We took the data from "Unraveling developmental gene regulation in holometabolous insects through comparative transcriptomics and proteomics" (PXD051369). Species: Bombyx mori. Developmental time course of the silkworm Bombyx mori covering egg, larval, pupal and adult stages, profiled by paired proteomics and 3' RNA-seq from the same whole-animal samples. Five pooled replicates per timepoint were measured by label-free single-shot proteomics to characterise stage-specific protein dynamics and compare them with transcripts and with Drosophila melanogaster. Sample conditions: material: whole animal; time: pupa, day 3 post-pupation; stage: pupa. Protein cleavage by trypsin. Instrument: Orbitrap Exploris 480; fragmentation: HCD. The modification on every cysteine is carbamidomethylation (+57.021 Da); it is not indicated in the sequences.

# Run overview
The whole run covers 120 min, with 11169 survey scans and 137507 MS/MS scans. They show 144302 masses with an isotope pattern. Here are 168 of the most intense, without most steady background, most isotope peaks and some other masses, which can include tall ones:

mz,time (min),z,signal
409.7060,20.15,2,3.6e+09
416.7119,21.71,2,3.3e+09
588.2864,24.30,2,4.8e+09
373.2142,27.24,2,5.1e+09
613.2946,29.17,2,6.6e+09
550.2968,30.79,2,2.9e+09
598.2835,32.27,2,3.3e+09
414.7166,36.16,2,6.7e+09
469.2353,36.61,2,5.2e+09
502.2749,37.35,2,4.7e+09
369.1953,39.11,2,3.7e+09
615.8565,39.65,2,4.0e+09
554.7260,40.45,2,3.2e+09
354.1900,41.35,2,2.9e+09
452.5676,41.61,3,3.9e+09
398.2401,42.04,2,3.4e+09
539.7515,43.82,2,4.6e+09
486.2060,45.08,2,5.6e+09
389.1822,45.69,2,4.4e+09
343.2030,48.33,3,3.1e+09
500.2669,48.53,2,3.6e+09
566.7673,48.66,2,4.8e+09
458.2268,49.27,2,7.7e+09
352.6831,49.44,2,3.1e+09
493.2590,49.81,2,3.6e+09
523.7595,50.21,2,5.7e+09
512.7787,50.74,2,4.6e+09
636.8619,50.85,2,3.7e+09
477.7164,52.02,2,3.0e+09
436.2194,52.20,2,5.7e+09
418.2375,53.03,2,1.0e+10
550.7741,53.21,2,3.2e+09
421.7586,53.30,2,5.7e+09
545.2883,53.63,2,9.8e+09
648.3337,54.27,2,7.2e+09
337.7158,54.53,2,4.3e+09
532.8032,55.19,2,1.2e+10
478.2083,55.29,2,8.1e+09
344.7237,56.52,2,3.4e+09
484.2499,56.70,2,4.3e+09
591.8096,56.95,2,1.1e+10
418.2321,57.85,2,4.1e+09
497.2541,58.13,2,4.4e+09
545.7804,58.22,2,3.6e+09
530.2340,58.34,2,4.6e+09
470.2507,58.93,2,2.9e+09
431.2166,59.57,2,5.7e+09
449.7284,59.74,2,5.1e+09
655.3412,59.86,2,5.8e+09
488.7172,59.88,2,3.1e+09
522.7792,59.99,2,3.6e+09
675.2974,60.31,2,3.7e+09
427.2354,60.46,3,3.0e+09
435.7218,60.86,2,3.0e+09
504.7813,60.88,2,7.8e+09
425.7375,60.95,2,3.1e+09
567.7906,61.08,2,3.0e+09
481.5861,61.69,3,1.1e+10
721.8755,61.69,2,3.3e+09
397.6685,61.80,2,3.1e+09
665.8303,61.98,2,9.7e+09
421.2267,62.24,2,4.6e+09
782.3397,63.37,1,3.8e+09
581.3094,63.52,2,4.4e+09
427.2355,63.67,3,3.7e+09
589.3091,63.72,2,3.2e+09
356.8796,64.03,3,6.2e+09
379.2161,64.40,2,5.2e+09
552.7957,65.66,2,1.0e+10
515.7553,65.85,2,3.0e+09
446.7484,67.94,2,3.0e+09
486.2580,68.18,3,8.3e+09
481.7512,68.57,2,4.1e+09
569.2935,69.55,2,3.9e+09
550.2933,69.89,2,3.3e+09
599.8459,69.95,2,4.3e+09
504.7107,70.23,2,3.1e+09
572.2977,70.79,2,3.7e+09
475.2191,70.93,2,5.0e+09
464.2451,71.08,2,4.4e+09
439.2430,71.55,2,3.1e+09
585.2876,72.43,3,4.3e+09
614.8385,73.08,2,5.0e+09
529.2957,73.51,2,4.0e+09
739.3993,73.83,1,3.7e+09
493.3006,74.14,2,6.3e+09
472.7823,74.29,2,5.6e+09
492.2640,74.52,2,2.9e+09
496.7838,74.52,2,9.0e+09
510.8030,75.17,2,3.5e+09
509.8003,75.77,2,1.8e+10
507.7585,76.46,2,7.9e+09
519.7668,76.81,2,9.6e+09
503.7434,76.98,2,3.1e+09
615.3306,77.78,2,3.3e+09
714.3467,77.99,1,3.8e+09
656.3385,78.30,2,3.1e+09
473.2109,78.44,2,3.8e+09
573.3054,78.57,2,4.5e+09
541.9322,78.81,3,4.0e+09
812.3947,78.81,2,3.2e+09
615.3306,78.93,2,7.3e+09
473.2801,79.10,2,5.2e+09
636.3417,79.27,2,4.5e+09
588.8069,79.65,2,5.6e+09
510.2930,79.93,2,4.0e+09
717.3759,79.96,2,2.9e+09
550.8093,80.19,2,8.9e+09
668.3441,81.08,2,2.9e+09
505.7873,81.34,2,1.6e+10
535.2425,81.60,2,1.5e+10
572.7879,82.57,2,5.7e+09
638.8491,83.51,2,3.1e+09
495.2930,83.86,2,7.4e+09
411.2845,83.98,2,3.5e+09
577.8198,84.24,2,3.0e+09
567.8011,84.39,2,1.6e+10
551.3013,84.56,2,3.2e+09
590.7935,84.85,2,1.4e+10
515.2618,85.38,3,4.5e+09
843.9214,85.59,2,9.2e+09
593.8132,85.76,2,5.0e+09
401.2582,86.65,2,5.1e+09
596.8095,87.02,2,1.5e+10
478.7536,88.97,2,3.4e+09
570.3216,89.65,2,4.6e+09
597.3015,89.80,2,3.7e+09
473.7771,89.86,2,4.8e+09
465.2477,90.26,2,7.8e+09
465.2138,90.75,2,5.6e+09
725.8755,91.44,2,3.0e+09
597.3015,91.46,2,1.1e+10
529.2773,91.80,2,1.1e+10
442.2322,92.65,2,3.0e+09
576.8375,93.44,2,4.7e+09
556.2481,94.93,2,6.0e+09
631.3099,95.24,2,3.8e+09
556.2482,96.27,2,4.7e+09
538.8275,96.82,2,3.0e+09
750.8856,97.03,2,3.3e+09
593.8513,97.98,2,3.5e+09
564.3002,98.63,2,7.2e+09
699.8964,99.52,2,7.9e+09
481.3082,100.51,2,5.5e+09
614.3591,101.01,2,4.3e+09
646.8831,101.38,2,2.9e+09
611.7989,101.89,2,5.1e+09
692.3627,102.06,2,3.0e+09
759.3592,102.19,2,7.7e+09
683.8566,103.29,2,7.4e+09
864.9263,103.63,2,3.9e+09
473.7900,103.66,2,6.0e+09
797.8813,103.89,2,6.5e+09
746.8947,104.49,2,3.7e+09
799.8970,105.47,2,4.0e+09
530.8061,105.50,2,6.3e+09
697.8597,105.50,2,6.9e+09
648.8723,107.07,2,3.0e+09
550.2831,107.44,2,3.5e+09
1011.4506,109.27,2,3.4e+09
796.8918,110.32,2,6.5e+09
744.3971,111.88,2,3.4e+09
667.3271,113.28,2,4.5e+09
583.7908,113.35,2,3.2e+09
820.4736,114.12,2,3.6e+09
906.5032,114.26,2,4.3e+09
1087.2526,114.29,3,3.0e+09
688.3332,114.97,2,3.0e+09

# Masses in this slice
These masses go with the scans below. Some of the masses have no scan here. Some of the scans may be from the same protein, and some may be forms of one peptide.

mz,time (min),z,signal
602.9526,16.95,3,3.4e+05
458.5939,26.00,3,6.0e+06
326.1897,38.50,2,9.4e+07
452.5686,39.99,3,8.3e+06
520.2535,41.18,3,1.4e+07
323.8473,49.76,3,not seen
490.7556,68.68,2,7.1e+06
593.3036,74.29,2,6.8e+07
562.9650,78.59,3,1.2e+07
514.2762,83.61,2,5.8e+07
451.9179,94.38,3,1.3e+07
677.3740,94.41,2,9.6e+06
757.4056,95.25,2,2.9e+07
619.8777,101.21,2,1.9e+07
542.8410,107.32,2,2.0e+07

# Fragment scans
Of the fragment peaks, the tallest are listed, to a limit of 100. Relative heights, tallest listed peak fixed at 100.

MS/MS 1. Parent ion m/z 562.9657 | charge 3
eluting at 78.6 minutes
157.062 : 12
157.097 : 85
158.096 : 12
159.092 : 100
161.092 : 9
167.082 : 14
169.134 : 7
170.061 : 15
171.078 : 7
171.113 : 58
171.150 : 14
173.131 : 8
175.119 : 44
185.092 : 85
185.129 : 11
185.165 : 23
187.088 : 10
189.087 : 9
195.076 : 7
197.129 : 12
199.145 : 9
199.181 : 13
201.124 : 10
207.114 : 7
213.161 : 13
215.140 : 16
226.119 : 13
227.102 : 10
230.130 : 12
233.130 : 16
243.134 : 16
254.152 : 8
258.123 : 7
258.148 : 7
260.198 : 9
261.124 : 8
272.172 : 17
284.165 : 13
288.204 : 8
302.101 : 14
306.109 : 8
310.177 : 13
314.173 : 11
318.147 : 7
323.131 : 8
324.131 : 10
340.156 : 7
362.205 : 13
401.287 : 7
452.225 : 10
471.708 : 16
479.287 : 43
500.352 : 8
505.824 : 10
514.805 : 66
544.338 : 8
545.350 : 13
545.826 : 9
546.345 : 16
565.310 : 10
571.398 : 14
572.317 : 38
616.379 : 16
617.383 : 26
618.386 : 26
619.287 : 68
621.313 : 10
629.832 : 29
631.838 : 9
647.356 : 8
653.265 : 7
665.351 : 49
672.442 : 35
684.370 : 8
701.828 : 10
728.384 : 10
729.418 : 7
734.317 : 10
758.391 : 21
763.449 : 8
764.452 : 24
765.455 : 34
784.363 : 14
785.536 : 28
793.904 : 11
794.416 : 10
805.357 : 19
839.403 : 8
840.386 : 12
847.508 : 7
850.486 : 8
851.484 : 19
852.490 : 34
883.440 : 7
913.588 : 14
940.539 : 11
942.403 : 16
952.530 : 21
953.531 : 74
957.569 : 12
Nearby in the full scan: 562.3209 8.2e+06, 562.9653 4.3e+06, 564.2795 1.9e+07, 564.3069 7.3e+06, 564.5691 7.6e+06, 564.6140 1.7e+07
Best hit: VAWADDAPGVLYRPR isolated at M+1
How sure: secure, 99%
Competing matches: none close
Source protein: U5 small nuclear ribonucleoprotein 200 kDa helicase (A0A8R2R9V3)
What each peak is: Imm-W 159.092; b2 171.113; y1 175.119; int(APG) 226.119; int(PGV) 254.152; y2 272.172; int(ADD) 302.101; y8^2 479.287; y9^2 514.805; y10^2 572.317; y11^2 629.832; y12^2 665.351; y13^2 758.391; y14^2 793.904; y8-17 940.539; y8 957.569

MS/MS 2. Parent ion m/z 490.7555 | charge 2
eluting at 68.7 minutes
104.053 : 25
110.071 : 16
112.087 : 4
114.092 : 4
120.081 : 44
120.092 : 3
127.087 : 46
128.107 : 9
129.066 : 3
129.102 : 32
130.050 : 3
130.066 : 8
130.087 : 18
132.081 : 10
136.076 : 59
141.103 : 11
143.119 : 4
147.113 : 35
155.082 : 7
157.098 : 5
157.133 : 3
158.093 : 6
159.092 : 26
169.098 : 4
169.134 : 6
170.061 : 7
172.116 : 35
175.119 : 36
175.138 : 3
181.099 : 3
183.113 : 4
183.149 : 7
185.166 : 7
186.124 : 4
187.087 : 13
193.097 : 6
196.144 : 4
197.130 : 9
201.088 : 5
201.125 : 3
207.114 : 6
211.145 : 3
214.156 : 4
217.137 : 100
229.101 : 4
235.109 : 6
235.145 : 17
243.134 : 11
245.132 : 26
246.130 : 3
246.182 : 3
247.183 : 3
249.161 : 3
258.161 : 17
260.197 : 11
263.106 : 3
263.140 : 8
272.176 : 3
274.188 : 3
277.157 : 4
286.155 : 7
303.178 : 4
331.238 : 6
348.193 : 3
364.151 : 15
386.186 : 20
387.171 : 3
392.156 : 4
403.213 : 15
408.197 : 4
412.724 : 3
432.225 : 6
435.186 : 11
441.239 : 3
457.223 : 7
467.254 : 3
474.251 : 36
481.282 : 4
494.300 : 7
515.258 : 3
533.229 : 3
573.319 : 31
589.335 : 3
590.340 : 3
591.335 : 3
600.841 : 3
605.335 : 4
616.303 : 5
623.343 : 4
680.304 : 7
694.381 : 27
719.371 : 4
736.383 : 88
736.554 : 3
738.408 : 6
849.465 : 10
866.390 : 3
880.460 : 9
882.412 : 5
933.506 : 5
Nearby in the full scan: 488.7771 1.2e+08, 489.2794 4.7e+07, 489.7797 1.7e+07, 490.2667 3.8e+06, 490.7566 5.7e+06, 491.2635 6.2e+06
Best hit: MIYVAPMR
How sure: secure, 99%
Competing matches: none close
Source protein: U5 small nuclear ribonucleoprotein 200 kDa helicase (A0A8R2R9V3)
What each peak is: Imm-M 104.053; Imm-R-17 112.087; Imm-Y 136.076; y1-17 158.093; y1 175.119; a2 217.137; b2 245.132; y3-17 386.186; y3 403.213; b3 408.197; y4-17 457.223; y4 474.251; y5 573.319; y6 736.383; y7 849.465
Further peaks fit a co-eluting peptide: VWAEYALK, 2+, precursor 490.27. Ions: y1 147.113; y2 260.197; b2 286.155; y3 331.238; y4 494.300; y5 623.343; y6 694.381; y7 880.460

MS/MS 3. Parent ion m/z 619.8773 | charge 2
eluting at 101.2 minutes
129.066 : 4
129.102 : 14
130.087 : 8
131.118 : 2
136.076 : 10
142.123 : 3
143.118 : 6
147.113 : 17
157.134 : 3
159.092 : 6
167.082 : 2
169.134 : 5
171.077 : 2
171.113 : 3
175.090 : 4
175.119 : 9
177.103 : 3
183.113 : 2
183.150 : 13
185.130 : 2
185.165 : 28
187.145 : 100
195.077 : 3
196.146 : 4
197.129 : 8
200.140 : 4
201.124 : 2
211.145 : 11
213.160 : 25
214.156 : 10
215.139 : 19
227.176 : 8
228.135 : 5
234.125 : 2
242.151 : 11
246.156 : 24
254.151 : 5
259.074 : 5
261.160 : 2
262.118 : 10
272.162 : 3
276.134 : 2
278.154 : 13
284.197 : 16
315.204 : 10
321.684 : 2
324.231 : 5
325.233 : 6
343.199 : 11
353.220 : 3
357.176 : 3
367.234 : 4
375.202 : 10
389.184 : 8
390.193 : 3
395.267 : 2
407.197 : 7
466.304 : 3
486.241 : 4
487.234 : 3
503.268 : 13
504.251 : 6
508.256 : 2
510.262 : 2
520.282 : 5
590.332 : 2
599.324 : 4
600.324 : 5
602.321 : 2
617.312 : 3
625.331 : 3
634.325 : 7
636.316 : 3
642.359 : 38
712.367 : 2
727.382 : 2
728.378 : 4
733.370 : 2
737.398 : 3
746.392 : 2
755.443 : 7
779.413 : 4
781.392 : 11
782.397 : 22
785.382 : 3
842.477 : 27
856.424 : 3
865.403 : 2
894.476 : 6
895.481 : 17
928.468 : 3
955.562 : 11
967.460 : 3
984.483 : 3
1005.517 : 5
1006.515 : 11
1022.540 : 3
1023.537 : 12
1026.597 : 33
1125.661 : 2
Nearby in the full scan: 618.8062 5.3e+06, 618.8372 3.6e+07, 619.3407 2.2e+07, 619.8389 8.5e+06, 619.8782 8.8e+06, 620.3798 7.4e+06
Best hit: IVALSLPLADAR
How sure: secure, 99%
Competing matches: none close
Source protein: U5 small nuclear ribonucleoprotein 200 kDa helicase (A0A8R2R9V3)
What each peak is: y1 175.119; a2 185.165; b2 213.160; y2 246.156; int(ALS-18) 254.151; int(ALS) 272.162; b3 284.197; y6^2 321.684; int(LPL) 324.231; int(LPLA) 395.267; b5-18 466.304; y6-17 625.331; y6 642.359; y7 755.443; y8 842.477; y9 955.562; y10 1026.597; y11 1125.661

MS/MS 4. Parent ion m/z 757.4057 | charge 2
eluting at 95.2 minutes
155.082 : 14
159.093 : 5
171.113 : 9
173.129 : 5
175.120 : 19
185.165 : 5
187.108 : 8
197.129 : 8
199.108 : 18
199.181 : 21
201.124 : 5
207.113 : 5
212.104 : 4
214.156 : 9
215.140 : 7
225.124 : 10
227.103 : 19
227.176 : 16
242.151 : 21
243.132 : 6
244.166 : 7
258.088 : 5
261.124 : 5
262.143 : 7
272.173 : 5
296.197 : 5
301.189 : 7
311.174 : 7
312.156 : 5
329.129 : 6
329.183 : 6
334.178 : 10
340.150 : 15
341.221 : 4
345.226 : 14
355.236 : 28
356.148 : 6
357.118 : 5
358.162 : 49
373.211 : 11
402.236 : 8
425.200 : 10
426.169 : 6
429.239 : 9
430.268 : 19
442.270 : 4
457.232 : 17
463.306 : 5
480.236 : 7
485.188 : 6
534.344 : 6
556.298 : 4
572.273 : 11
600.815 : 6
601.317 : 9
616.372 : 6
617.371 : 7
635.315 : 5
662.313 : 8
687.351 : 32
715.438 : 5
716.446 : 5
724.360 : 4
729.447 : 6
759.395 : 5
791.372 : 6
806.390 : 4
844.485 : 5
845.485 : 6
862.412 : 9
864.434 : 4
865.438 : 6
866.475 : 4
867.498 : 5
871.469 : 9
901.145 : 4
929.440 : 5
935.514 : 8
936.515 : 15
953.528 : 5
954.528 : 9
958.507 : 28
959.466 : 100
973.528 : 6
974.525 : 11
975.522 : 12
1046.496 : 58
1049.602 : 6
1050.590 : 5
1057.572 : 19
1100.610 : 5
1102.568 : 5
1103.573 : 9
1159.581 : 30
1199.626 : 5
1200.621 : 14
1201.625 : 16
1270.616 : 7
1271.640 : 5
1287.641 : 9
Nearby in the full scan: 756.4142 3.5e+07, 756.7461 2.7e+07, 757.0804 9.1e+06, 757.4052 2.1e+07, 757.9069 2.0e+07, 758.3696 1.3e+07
Best hit: LLQLSPAEMADVAR
How sure: secure, 99%
Competing matches: none close
Source protein: U5 small nuclear ribonucleoprotein 200 kDa helicase (A0A8R2R9V3)
What each peak is: y1 175.120; a2 199.181; b2 227.176; int(QLS-18) 311.174; int(QLS) 329.183; y3 345.226; b3 355.236; int(LQLS) 442.270; y9^2 480.236; y12-18^2 635.315; y7 791.372; y8 862.412; y9 959.466; y10 1046.496; y11 1159.581; y12-17 1270.616; y12 1287.641

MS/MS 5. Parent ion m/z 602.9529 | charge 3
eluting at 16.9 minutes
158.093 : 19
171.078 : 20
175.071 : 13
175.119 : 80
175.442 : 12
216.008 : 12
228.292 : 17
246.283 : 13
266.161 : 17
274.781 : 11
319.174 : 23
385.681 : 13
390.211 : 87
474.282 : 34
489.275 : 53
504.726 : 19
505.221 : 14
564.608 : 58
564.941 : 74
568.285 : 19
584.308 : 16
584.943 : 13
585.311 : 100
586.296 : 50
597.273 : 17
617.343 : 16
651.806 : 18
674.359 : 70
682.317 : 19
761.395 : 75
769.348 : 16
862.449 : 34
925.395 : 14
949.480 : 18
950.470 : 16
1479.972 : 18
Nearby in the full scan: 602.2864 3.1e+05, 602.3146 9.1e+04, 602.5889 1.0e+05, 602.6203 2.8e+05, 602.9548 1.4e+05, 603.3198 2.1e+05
Best hit: HKSEAESSSTSGQVAGSR isolated at M+2
How sure: secure, 99%
Competing matches: none close
Source protein: U5 small nuclear ribonucleoprotein 200 kDa helicase (A0A8R2R9V3)
What each peak is: y1-17 158.093; int(SS) 175.071; y1 175.119; b2 266.161; y3 319.174; y4 390.211; y5 489.275; y6 617.343; y7 674.359; b6 682.317; y8 761.395; b7 769.348; y9 862.449; b9-18 925.395; y10 949.480

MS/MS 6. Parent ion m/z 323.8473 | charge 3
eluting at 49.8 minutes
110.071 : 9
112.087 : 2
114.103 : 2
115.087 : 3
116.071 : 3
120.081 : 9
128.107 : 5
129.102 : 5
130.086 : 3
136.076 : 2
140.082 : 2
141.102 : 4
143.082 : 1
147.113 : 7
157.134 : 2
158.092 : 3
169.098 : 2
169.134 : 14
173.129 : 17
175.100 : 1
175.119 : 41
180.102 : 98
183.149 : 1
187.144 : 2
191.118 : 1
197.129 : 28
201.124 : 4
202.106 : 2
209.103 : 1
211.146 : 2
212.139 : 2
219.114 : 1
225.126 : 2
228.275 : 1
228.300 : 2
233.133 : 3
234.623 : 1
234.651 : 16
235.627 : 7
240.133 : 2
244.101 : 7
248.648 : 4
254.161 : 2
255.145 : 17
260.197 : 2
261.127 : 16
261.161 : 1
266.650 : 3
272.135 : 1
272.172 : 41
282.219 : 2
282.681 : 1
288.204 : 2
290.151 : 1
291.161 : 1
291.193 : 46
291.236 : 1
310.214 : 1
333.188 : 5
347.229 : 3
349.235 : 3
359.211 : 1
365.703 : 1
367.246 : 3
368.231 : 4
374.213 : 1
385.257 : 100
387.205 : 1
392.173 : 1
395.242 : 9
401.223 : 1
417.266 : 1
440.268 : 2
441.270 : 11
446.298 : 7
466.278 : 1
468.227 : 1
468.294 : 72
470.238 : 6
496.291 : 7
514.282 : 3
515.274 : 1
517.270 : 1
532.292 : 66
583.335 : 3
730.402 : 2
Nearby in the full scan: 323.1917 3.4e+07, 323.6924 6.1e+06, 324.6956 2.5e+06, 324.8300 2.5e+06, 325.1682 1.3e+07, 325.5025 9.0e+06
Best hit: PAAFLHASR
How sure: uncertain, 60%
Competing matches: something unlisted [uncertain, 40%]
Source protein: U5 small nuclear ribonucleoprotein 200 kDa helicase (A0A8R2R9V3), if the peptide is right
What each peak is: Imm-H 110.071; Imm-R-17 112.087; Imm-F 120.081; a2 141.102; y1-17 158.092; b2 169.098; y1 175.119; a3 212.139; y4^2 235.627; b3 240.133; y3 333.188; a4 359.211; y6^2 365.703; b4 387.205; y7^2 401.223; y5 583.335; y6 730.402

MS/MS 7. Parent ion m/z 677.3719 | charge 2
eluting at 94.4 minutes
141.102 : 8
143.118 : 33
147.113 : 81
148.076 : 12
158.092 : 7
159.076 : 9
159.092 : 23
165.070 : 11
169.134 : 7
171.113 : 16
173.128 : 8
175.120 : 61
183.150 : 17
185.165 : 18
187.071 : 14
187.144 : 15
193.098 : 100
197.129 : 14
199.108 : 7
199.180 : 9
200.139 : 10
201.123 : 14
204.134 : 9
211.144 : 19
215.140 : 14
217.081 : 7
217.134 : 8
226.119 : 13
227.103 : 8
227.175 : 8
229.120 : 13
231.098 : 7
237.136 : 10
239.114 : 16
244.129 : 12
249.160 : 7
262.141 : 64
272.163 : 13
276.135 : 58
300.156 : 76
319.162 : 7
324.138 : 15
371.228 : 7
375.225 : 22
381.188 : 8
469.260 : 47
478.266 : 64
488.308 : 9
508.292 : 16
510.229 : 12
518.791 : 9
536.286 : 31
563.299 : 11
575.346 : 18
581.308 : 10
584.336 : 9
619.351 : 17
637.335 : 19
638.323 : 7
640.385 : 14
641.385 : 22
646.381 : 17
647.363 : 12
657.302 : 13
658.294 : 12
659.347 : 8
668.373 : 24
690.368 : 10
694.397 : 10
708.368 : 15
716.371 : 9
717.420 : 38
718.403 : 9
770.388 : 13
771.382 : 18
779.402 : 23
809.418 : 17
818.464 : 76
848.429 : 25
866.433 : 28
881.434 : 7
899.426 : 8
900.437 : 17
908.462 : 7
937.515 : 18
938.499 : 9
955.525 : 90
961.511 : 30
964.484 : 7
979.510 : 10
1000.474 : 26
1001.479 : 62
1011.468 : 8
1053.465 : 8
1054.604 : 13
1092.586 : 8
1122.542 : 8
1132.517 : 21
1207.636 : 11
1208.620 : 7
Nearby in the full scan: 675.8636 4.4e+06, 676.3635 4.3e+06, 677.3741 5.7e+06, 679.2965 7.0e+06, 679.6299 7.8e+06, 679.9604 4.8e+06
Best hit: ADLVHTAASLLDK
How sure: secure, 99%
Competing matches: none close
Source protein: U5 small nuclear ribonucleoprotein 200 kDa helicase (A0A8R2R9V3)
What each peak is: y1 147.113; a2 159.076; int(SL-28) 173.128; b2 187.071; int(LL-28) 199.180; int(SL) 201.123; int(LL) 227.175; int(DL) 229.120; int(VH) 237.136; int(HT) 239.114; y2-18 244.129; y2 262.141; a3 272.163; b3 300.156; y3 375.225; int(HTAA) 381.188; y9-18^2 469.260; y9^2 478.266; y4 488.308; a5 508.292; y10-18^2 518.791; b5 536.286; y5 575.346; y11^2 584.336; b6 637.335; y6 646.381; prec-18^2 668.373; b7-18 690.368; b7 708.368; y7 717.420; b8 779.402; y8 818.464; b9-18 848.429; b9 866.433; y9-18 937.515; y9-17 938.499; y9 955.525; b10-18 961.511; b10 979.510; y10 1054.604; b11 1092.586; b12 1207.636

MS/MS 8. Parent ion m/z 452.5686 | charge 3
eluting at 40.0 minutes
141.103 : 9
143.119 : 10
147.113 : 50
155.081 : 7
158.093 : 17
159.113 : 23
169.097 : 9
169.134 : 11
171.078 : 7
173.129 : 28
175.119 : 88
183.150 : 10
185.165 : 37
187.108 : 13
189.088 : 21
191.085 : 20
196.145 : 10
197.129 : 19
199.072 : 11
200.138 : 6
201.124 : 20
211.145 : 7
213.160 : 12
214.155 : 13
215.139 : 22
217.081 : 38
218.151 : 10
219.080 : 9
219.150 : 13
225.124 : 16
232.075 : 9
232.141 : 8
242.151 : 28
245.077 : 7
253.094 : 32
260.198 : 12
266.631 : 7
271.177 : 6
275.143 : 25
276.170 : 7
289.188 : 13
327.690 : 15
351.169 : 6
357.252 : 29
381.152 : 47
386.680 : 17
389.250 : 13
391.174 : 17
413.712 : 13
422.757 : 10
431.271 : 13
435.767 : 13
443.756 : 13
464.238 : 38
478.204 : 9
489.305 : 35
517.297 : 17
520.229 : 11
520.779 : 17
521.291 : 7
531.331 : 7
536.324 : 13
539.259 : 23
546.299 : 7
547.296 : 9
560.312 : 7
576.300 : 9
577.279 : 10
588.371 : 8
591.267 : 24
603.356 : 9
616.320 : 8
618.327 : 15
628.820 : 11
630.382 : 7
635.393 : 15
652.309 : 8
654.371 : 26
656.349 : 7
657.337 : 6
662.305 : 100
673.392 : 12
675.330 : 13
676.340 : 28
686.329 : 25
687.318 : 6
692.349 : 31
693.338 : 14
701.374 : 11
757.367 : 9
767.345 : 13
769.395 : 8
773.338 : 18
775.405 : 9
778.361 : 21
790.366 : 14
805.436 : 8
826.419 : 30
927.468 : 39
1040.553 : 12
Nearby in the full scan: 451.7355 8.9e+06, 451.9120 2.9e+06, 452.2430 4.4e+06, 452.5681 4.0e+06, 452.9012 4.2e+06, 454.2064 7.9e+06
Best hit: VSELTGDHQLTR
How sure: secure, 99%
Competing matches: none close
Source protein: U5 small nuclear ribonucleoprotein 200 kDa helicase (A0A8R2R9V3)
What each peak is: y1-17 158.093; a2 159.113; b2-18 169.097; y1 175.119; b2 187.108; y2 276.170; y5^2 327.690; int(DHQ) 381.152; y3 389.250; y7^2 413.712; y8^2 464.238; y9^2 520.779; y10-18^2 576.300; y11^2 628.820; y5 654.371; y6 769.395; y7 826.419; y8 927.468; y9 1040.553

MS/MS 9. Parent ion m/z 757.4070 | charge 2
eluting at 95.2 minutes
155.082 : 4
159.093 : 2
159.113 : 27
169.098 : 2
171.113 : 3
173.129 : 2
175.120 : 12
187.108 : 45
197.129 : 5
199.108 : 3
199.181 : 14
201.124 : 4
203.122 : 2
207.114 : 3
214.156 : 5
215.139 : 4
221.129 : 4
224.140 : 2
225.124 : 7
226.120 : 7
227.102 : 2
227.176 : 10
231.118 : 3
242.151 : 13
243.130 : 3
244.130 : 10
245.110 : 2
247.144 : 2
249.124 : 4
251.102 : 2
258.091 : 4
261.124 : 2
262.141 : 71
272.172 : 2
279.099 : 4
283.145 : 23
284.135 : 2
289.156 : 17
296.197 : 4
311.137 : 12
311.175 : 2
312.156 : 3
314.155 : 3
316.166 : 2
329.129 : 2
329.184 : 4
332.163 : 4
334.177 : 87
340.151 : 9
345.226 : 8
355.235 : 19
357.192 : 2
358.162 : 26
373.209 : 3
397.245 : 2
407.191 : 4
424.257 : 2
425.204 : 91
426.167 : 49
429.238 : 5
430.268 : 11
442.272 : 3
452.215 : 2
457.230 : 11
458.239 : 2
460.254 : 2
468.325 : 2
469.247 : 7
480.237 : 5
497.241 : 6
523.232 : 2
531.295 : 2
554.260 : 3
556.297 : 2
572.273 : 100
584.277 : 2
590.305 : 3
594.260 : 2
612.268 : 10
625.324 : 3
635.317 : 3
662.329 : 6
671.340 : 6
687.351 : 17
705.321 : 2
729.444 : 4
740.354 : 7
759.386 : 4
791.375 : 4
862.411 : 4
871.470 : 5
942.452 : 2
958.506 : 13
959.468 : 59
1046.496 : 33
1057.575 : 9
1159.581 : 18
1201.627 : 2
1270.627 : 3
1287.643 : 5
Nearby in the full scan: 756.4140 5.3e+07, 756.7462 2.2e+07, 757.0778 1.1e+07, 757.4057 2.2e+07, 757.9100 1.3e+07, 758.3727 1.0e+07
The same precursor as scan 4 and at about the same time. Shared peaks include scan 4's y3, y7, y8, y9, y9^2, y10, y11 and y12.
Best hit: LLQLSPAEMADVAR
How sure: secure, 99%
Competing matches: none close
Source protein: U5 small nuclear ribonucleoprotein 200 kDa helicase (A0A8R2R9V3)
What each peak is: y1 175.120; a2 199.181; b2 227.176; y3 345.226; b3 355.235; y4 460.254; b4 468.325; y9^2 480.237; y5 531.295; y12-18^2 635.317; y6 662.329; y7 791.375; y8 862.411; y9 959.468; y10 1046.496; y11 1159.581; y12 1287.643

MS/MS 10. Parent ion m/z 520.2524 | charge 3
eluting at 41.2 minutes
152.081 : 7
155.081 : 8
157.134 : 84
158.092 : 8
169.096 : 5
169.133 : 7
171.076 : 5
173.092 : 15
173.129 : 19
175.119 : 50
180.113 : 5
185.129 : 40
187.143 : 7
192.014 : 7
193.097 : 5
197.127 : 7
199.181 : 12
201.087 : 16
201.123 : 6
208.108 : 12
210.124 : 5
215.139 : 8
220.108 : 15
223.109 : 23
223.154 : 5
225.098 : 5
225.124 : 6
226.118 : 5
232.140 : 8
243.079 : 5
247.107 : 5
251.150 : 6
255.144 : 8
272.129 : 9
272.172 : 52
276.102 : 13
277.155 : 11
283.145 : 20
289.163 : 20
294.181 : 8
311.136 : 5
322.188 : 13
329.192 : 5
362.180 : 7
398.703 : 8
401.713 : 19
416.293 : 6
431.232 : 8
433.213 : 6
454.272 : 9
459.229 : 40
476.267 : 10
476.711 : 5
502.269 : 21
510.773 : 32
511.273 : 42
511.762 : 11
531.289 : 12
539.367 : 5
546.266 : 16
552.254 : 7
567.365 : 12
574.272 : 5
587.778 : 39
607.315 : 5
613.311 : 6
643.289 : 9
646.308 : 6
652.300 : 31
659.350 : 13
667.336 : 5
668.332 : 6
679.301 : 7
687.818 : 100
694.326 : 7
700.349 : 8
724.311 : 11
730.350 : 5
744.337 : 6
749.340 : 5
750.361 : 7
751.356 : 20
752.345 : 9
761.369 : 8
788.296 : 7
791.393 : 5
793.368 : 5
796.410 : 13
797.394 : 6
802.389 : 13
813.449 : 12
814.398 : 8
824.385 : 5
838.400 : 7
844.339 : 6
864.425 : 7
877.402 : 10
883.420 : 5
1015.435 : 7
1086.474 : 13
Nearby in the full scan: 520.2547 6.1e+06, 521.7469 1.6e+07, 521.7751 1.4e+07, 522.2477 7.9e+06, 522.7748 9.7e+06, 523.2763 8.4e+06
Best hit: ALAEAADDRDLENR
How sure: secure, 99%
Competing matches: none close
Source protein: U5 small nuclear ribonucleoprotein 200 kDa helicase (A0A8R2R9V3)
What each peak is: a2 157.134; y1-17 158.092; y1 175.119; b2 185.129; y2 289.163; y6^2 401.713; y7^2 459.229; y4 531.289; y9^2 552.254; y10^2 587.778; y11-18^2 643.289; y11^2 652.300; y12-17^2 679.301; y12^2 687.818; y9-17 1086.474

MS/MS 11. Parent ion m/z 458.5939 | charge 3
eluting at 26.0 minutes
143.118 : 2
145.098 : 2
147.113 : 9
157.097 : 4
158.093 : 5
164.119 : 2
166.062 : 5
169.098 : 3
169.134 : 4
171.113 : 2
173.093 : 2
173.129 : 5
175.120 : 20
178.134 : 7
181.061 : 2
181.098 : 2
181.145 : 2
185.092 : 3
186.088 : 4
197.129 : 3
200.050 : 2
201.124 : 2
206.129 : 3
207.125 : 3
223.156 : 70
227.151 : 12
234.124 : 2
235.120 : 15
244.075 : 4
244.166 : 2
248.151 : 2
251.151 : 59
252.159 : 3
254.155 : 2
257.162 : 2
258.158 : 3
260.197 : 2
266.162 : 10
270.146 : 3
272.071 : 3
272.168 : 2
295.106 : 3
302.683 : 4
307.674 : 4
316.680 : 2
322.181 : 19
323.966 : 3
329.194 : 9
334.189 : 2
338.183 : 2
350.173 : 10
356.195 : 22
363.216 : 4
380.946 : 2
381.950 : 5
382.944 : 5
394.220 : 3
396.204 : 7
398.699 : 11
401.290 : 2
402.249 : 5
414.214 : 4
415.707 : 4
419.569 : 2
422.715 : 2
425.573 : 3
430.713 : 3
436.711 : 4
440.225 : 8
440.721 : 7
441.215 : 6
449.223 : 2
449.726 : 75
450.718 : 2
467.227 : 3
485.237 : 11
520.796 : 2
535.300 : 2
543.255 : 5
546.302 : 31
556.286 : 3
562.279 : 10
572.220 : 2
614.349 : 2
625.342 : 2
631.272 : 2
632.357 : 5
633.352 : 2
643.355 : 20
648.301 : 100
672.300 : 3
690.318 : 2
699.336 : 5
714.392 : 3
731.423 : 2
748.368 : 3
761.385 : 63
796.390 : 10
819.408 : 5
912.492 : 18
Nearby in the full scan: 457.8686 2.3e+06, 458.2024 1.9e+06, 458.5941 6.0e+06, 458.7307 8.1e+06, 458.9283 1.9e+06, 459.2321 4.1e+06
Best hit: VPHKPTAPSGGAVR
How sure: secure, 99%
Competing matches: none close
Source protein: U5 small nuclear ribonucleoprotein 200 kDa helicase (A0A8R2R9V3)
What each peak is: y1-17 158.093; a2 169.134; y1 175.120; b2 197.129; y2-17 257.162; y7^2 322.181; b3 334.189; y4 402.249; y13^3 425.573; y11^2 520.796; y6 546.302; y7-18 625.342; y7 643.355; y8 714.392; b7 731.423; y10 912.492

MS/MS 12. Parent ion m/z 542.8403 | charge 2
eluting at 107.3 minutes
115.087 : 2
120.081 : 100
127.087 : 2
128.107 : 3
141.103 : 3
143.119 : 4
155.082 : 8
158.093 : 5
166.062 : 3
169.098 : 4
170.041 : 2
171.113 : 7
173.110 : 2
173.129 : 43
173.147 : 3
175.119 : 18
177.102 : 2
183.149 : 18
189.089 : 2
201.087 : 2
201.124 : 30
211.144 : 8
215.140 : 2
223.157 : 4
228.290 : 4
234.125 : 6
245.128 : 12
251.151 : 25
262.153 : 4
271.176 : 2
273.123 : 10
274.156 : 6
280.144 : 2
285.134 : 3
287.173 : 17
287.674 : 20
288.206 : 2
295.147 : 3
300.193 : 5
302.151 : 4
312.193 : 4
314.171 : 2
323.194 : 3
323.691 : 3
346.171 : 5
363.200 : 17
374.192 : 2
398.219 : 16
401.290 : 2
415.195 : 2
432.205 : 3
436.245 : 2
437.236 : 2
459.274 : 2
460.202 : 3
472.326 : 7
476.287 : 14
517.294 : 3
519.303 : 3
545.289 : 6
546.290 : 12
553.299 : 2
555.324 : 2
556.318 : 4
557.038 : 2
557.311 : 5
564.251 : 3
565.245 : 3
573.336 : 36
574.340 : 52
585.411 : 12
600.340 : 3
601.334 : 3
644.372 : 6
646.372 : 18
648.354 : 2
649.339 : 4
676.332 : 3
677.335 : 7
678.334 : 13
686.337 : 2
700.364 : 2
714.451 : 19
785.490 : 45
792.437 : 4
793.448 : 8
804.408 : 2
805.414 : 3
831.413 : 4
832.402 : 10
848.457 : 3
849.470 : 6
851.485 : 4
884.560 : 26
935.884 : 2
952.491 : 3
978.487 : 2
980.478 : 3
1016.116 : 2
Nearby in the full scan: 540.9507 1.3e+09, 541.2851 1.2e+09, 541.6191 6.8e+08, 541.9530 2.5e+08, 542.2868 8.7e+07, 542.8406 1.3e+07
Best hit: SLVAELALLR
How sure: secure, 99%
Competing matches: none close
Source protein: U5 small nuclear ribonucleoprotein 200 kDa helicase (A0A8R2R9V3)
What each peak is: y1-17 158.093; a2 173.129; y1 175.119; b2 201.124; y2-17 271.176; y2 288.206; b3 300.193; int(AEL) 314.171; y3 401.290; y4 472.326; y5 585.411; y6 714.451; y7 785.490; y8 884.560

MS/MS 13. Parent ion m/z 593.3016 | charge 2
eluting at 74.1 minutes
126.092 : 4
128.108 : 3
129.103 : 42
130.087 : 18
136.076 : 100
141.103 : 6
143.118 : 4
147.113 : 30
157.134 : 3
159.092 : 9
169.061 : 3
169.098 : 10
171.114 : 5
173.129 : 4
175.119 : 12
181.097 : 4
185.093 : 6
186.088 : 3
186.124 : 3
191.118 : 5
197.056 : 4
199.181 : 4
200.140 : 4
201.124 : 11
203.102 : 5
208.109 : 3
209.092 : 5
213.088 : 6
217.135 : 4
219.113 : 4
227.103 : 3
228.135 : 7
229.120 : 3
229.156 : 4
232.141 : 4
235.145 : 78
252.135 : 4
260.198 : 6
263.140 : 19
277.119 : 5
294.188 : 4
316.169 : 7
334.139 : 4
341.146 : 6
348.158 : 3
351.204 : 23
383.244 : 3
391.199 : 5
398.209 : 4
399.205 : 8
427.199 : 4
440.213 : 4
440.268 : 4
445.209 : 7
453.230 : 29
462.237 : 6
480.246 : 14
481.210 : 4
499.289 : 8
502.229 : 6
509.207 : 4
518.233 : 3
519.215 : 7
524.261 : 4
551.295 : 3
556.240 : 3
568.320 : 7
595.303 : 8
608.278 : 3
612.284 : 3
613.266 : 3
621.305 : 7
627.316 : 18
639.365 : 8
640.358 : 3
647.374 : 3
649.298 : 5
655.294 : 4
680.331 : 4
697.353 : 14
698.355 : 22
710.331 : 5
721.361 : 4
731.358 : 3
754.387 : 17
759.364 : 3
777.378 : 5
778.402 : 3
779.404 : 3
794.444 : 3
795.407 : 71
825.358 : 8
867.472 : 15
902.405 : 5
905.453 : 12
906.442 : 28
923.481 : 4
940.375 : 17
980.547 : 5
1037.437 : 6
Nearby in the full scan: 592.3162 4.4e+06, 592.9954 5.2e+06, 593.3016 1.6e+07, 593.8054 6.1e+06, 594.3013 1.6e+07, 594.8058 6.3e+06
Best hit: YVQPAFEGFK
How sure: secure, 99%
Competing matches: none close
Source protein: U5 small nuclear ribonucleoprotein 200 kDa helicase (A0A8R2R9V3)
What each peak is: y1-18 129.103; y1-17 130.087; Imm-Y 136.076; int(PA-28) 141.103; y1 147.113; int(PA) 169.098; int(AF-28) 191.118; int(VQ-28) 200.140; int(AF) 219.113; int(VQ) 228.135; a2 235.145; b2 263.140; int(FE) 277.119; int(PAF) 316.169; int(FEG) 334.139; int(AFE) 348.158; y3 351.204; b3 391.199; y7^2 398.209; int(PAFE) 445.209; y8-18^2 453.230; y8^2 462.237; y4 480.246; int(FEGF) 481.210; int(PAFEG) 502.229; y5 627.316; int(PAFEGF) 649.298; y6 698.355; y7 795.407; y8-18 905.453; y8-17 906.442

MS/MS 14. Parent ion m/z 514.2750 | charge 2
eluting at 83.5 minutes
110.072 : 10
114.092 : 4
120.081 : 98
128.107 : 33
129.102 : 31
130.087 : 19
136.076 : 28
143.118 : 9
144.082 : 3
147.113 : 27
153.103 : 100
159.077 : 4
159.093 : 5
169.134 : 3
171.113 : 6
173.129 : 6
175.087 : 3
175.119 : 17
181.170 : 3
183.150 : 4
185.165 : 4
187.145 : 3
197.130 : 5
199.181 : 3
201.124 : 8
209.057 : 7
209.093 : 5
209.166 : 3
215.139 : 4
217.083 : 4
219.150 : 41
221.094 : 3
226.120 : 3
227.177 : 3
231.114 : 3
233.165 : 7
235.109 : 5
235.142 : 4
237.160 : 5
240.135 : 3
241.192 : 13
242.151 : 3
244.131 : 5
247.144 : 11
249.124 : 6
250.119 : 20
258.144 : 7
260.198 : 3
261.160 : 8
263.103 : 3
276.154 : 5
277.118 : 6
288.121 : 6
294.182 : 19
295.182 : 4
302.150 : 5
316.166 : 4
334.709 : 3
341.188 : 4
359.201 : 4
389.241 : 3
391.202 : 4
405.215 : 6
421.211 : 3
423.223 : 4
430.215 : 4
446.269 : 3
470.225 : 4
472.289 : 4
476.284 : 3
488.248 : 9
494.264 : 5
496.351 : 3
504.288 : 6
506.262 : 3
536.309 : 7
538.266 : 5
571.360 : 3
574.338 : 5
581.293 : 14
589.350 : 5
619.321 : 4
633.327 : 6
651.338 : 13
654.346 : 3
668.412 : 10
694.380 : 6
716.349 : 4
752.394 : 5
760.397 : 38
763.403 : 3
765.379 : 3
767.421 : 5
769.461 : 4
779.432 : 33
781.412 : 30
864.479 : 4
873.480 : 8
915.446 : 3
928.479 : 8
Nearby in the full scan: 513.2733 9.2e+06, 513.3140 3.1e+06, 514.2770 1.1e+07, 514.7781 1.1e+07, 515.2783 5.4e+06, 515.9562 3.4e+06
Best hit: VFSLSAEFK
How sure: secure, 99%
Competing matches: none close
Source protein: U5 small nuclear ribonucleoprotein 200 kDa helicase (A0A8R2R9V3)
What each peak is: Imm-F 120.081; y1-18 129.102; y1-17 130.087; y1 147.113; a2 219.150; b2 247.144; int(SAE) 288.121; y2 294.182; b3-18 316.166; y3-18 405.215; y3 423.223; y4 494.264; y5 581.293; y6 694.380; y7-18 763.403; y7 781.412; y8 928.479

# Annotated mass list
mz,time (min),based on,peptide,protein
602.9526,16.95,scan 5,HKSEAESSSTSGQVAGSR isolated at M+2,U5 small nuclear ribonucleoprotein 200 kDa helicase (A0A8R2R9V3)
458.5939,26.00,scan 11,VPHKPTAPSGGAVR,U5 small nuclear ribonucleoprotein 200 kDa helicase (A0A8R2R9V3)
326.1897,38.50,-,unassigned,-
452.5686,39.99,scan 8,VSELTGDHQLTR,U5 small nuclear ribonucleoprotein 200 kDa helicase (A0A8R2R9V3)
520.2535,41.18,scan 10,ALAEAADDRDLENR,U5 small nuclear ribonucleoprotein 200 kDa helicase (A0A8R2R9V3)
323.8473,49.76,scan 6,PAAFLHASR (uncertain),"U5 small nuclear ribonucleoprotein 200 kDa helicase (A0A8R2R9V3), if the peptide is right"
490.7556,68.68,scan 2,MIYVAPMR,U5 small nuclear ribonucleoprotein 200 kDa helicase (A0A8R2R9V3)
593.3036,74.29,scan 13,YVQPAFEGFK,U5 small nuclear ribonucleoprotein 200 kDa helicase (A0A8R2R9V3)
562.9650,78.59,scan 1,VAWADDAPGVLYRPR isolated at M+1,U5 small nuclear ribonucleoprotein 200 kDa helicase (A0A8R2R9V3)
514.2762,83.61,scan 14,VFSLSAEFK,U5 small nuclear ribonucleoprotein 200 kDa helicase (A0A8R2R9V3)
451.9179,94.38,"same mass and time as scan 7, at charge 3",ADLVHTAASLLDK,U5 small nuclear ribonucleoprotein 200 kDa helicase (A0A8R2R9V3)
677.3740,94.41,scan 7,ADLVHTAASLLDK,U5 small nuclear ribonucleoprotein 200 kDa helicase (A0A8R2R9V3)
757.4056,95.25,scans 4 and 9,LLQLSPAEMADVAR,U5 small nuclear ribonucleoprotein 200 kDa helicase (A0A8R2R9V3)
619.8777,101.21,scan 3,IVALSLPLADAR,U5 small nuclear ribonucleoprotein 200 kDa helicase (A0A8R2R9V3)
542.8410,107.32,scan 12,SLVAELALLR,U5 small nuclear ribonucleoprotein 200 kDa helicase (A0A8R2R9V3)

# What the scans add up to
- Scans 1, 2, 3, 4, 5, 7, 8, 9, 10, 11, 12, 13 and 14: 12 peptides of U5 small nuclear ribonucleoprotein 200 kDa helicase (A0A8R2R9V3). These scans cover residues 89-103, 302-315, 394-411, 475-484, 543-550, 571-582, 959-971, 1022-1030, 1362-1371, 1492-1503, 1880-1893 and 2006-2019 of its 2151 residues. Scan 6 may belong here too.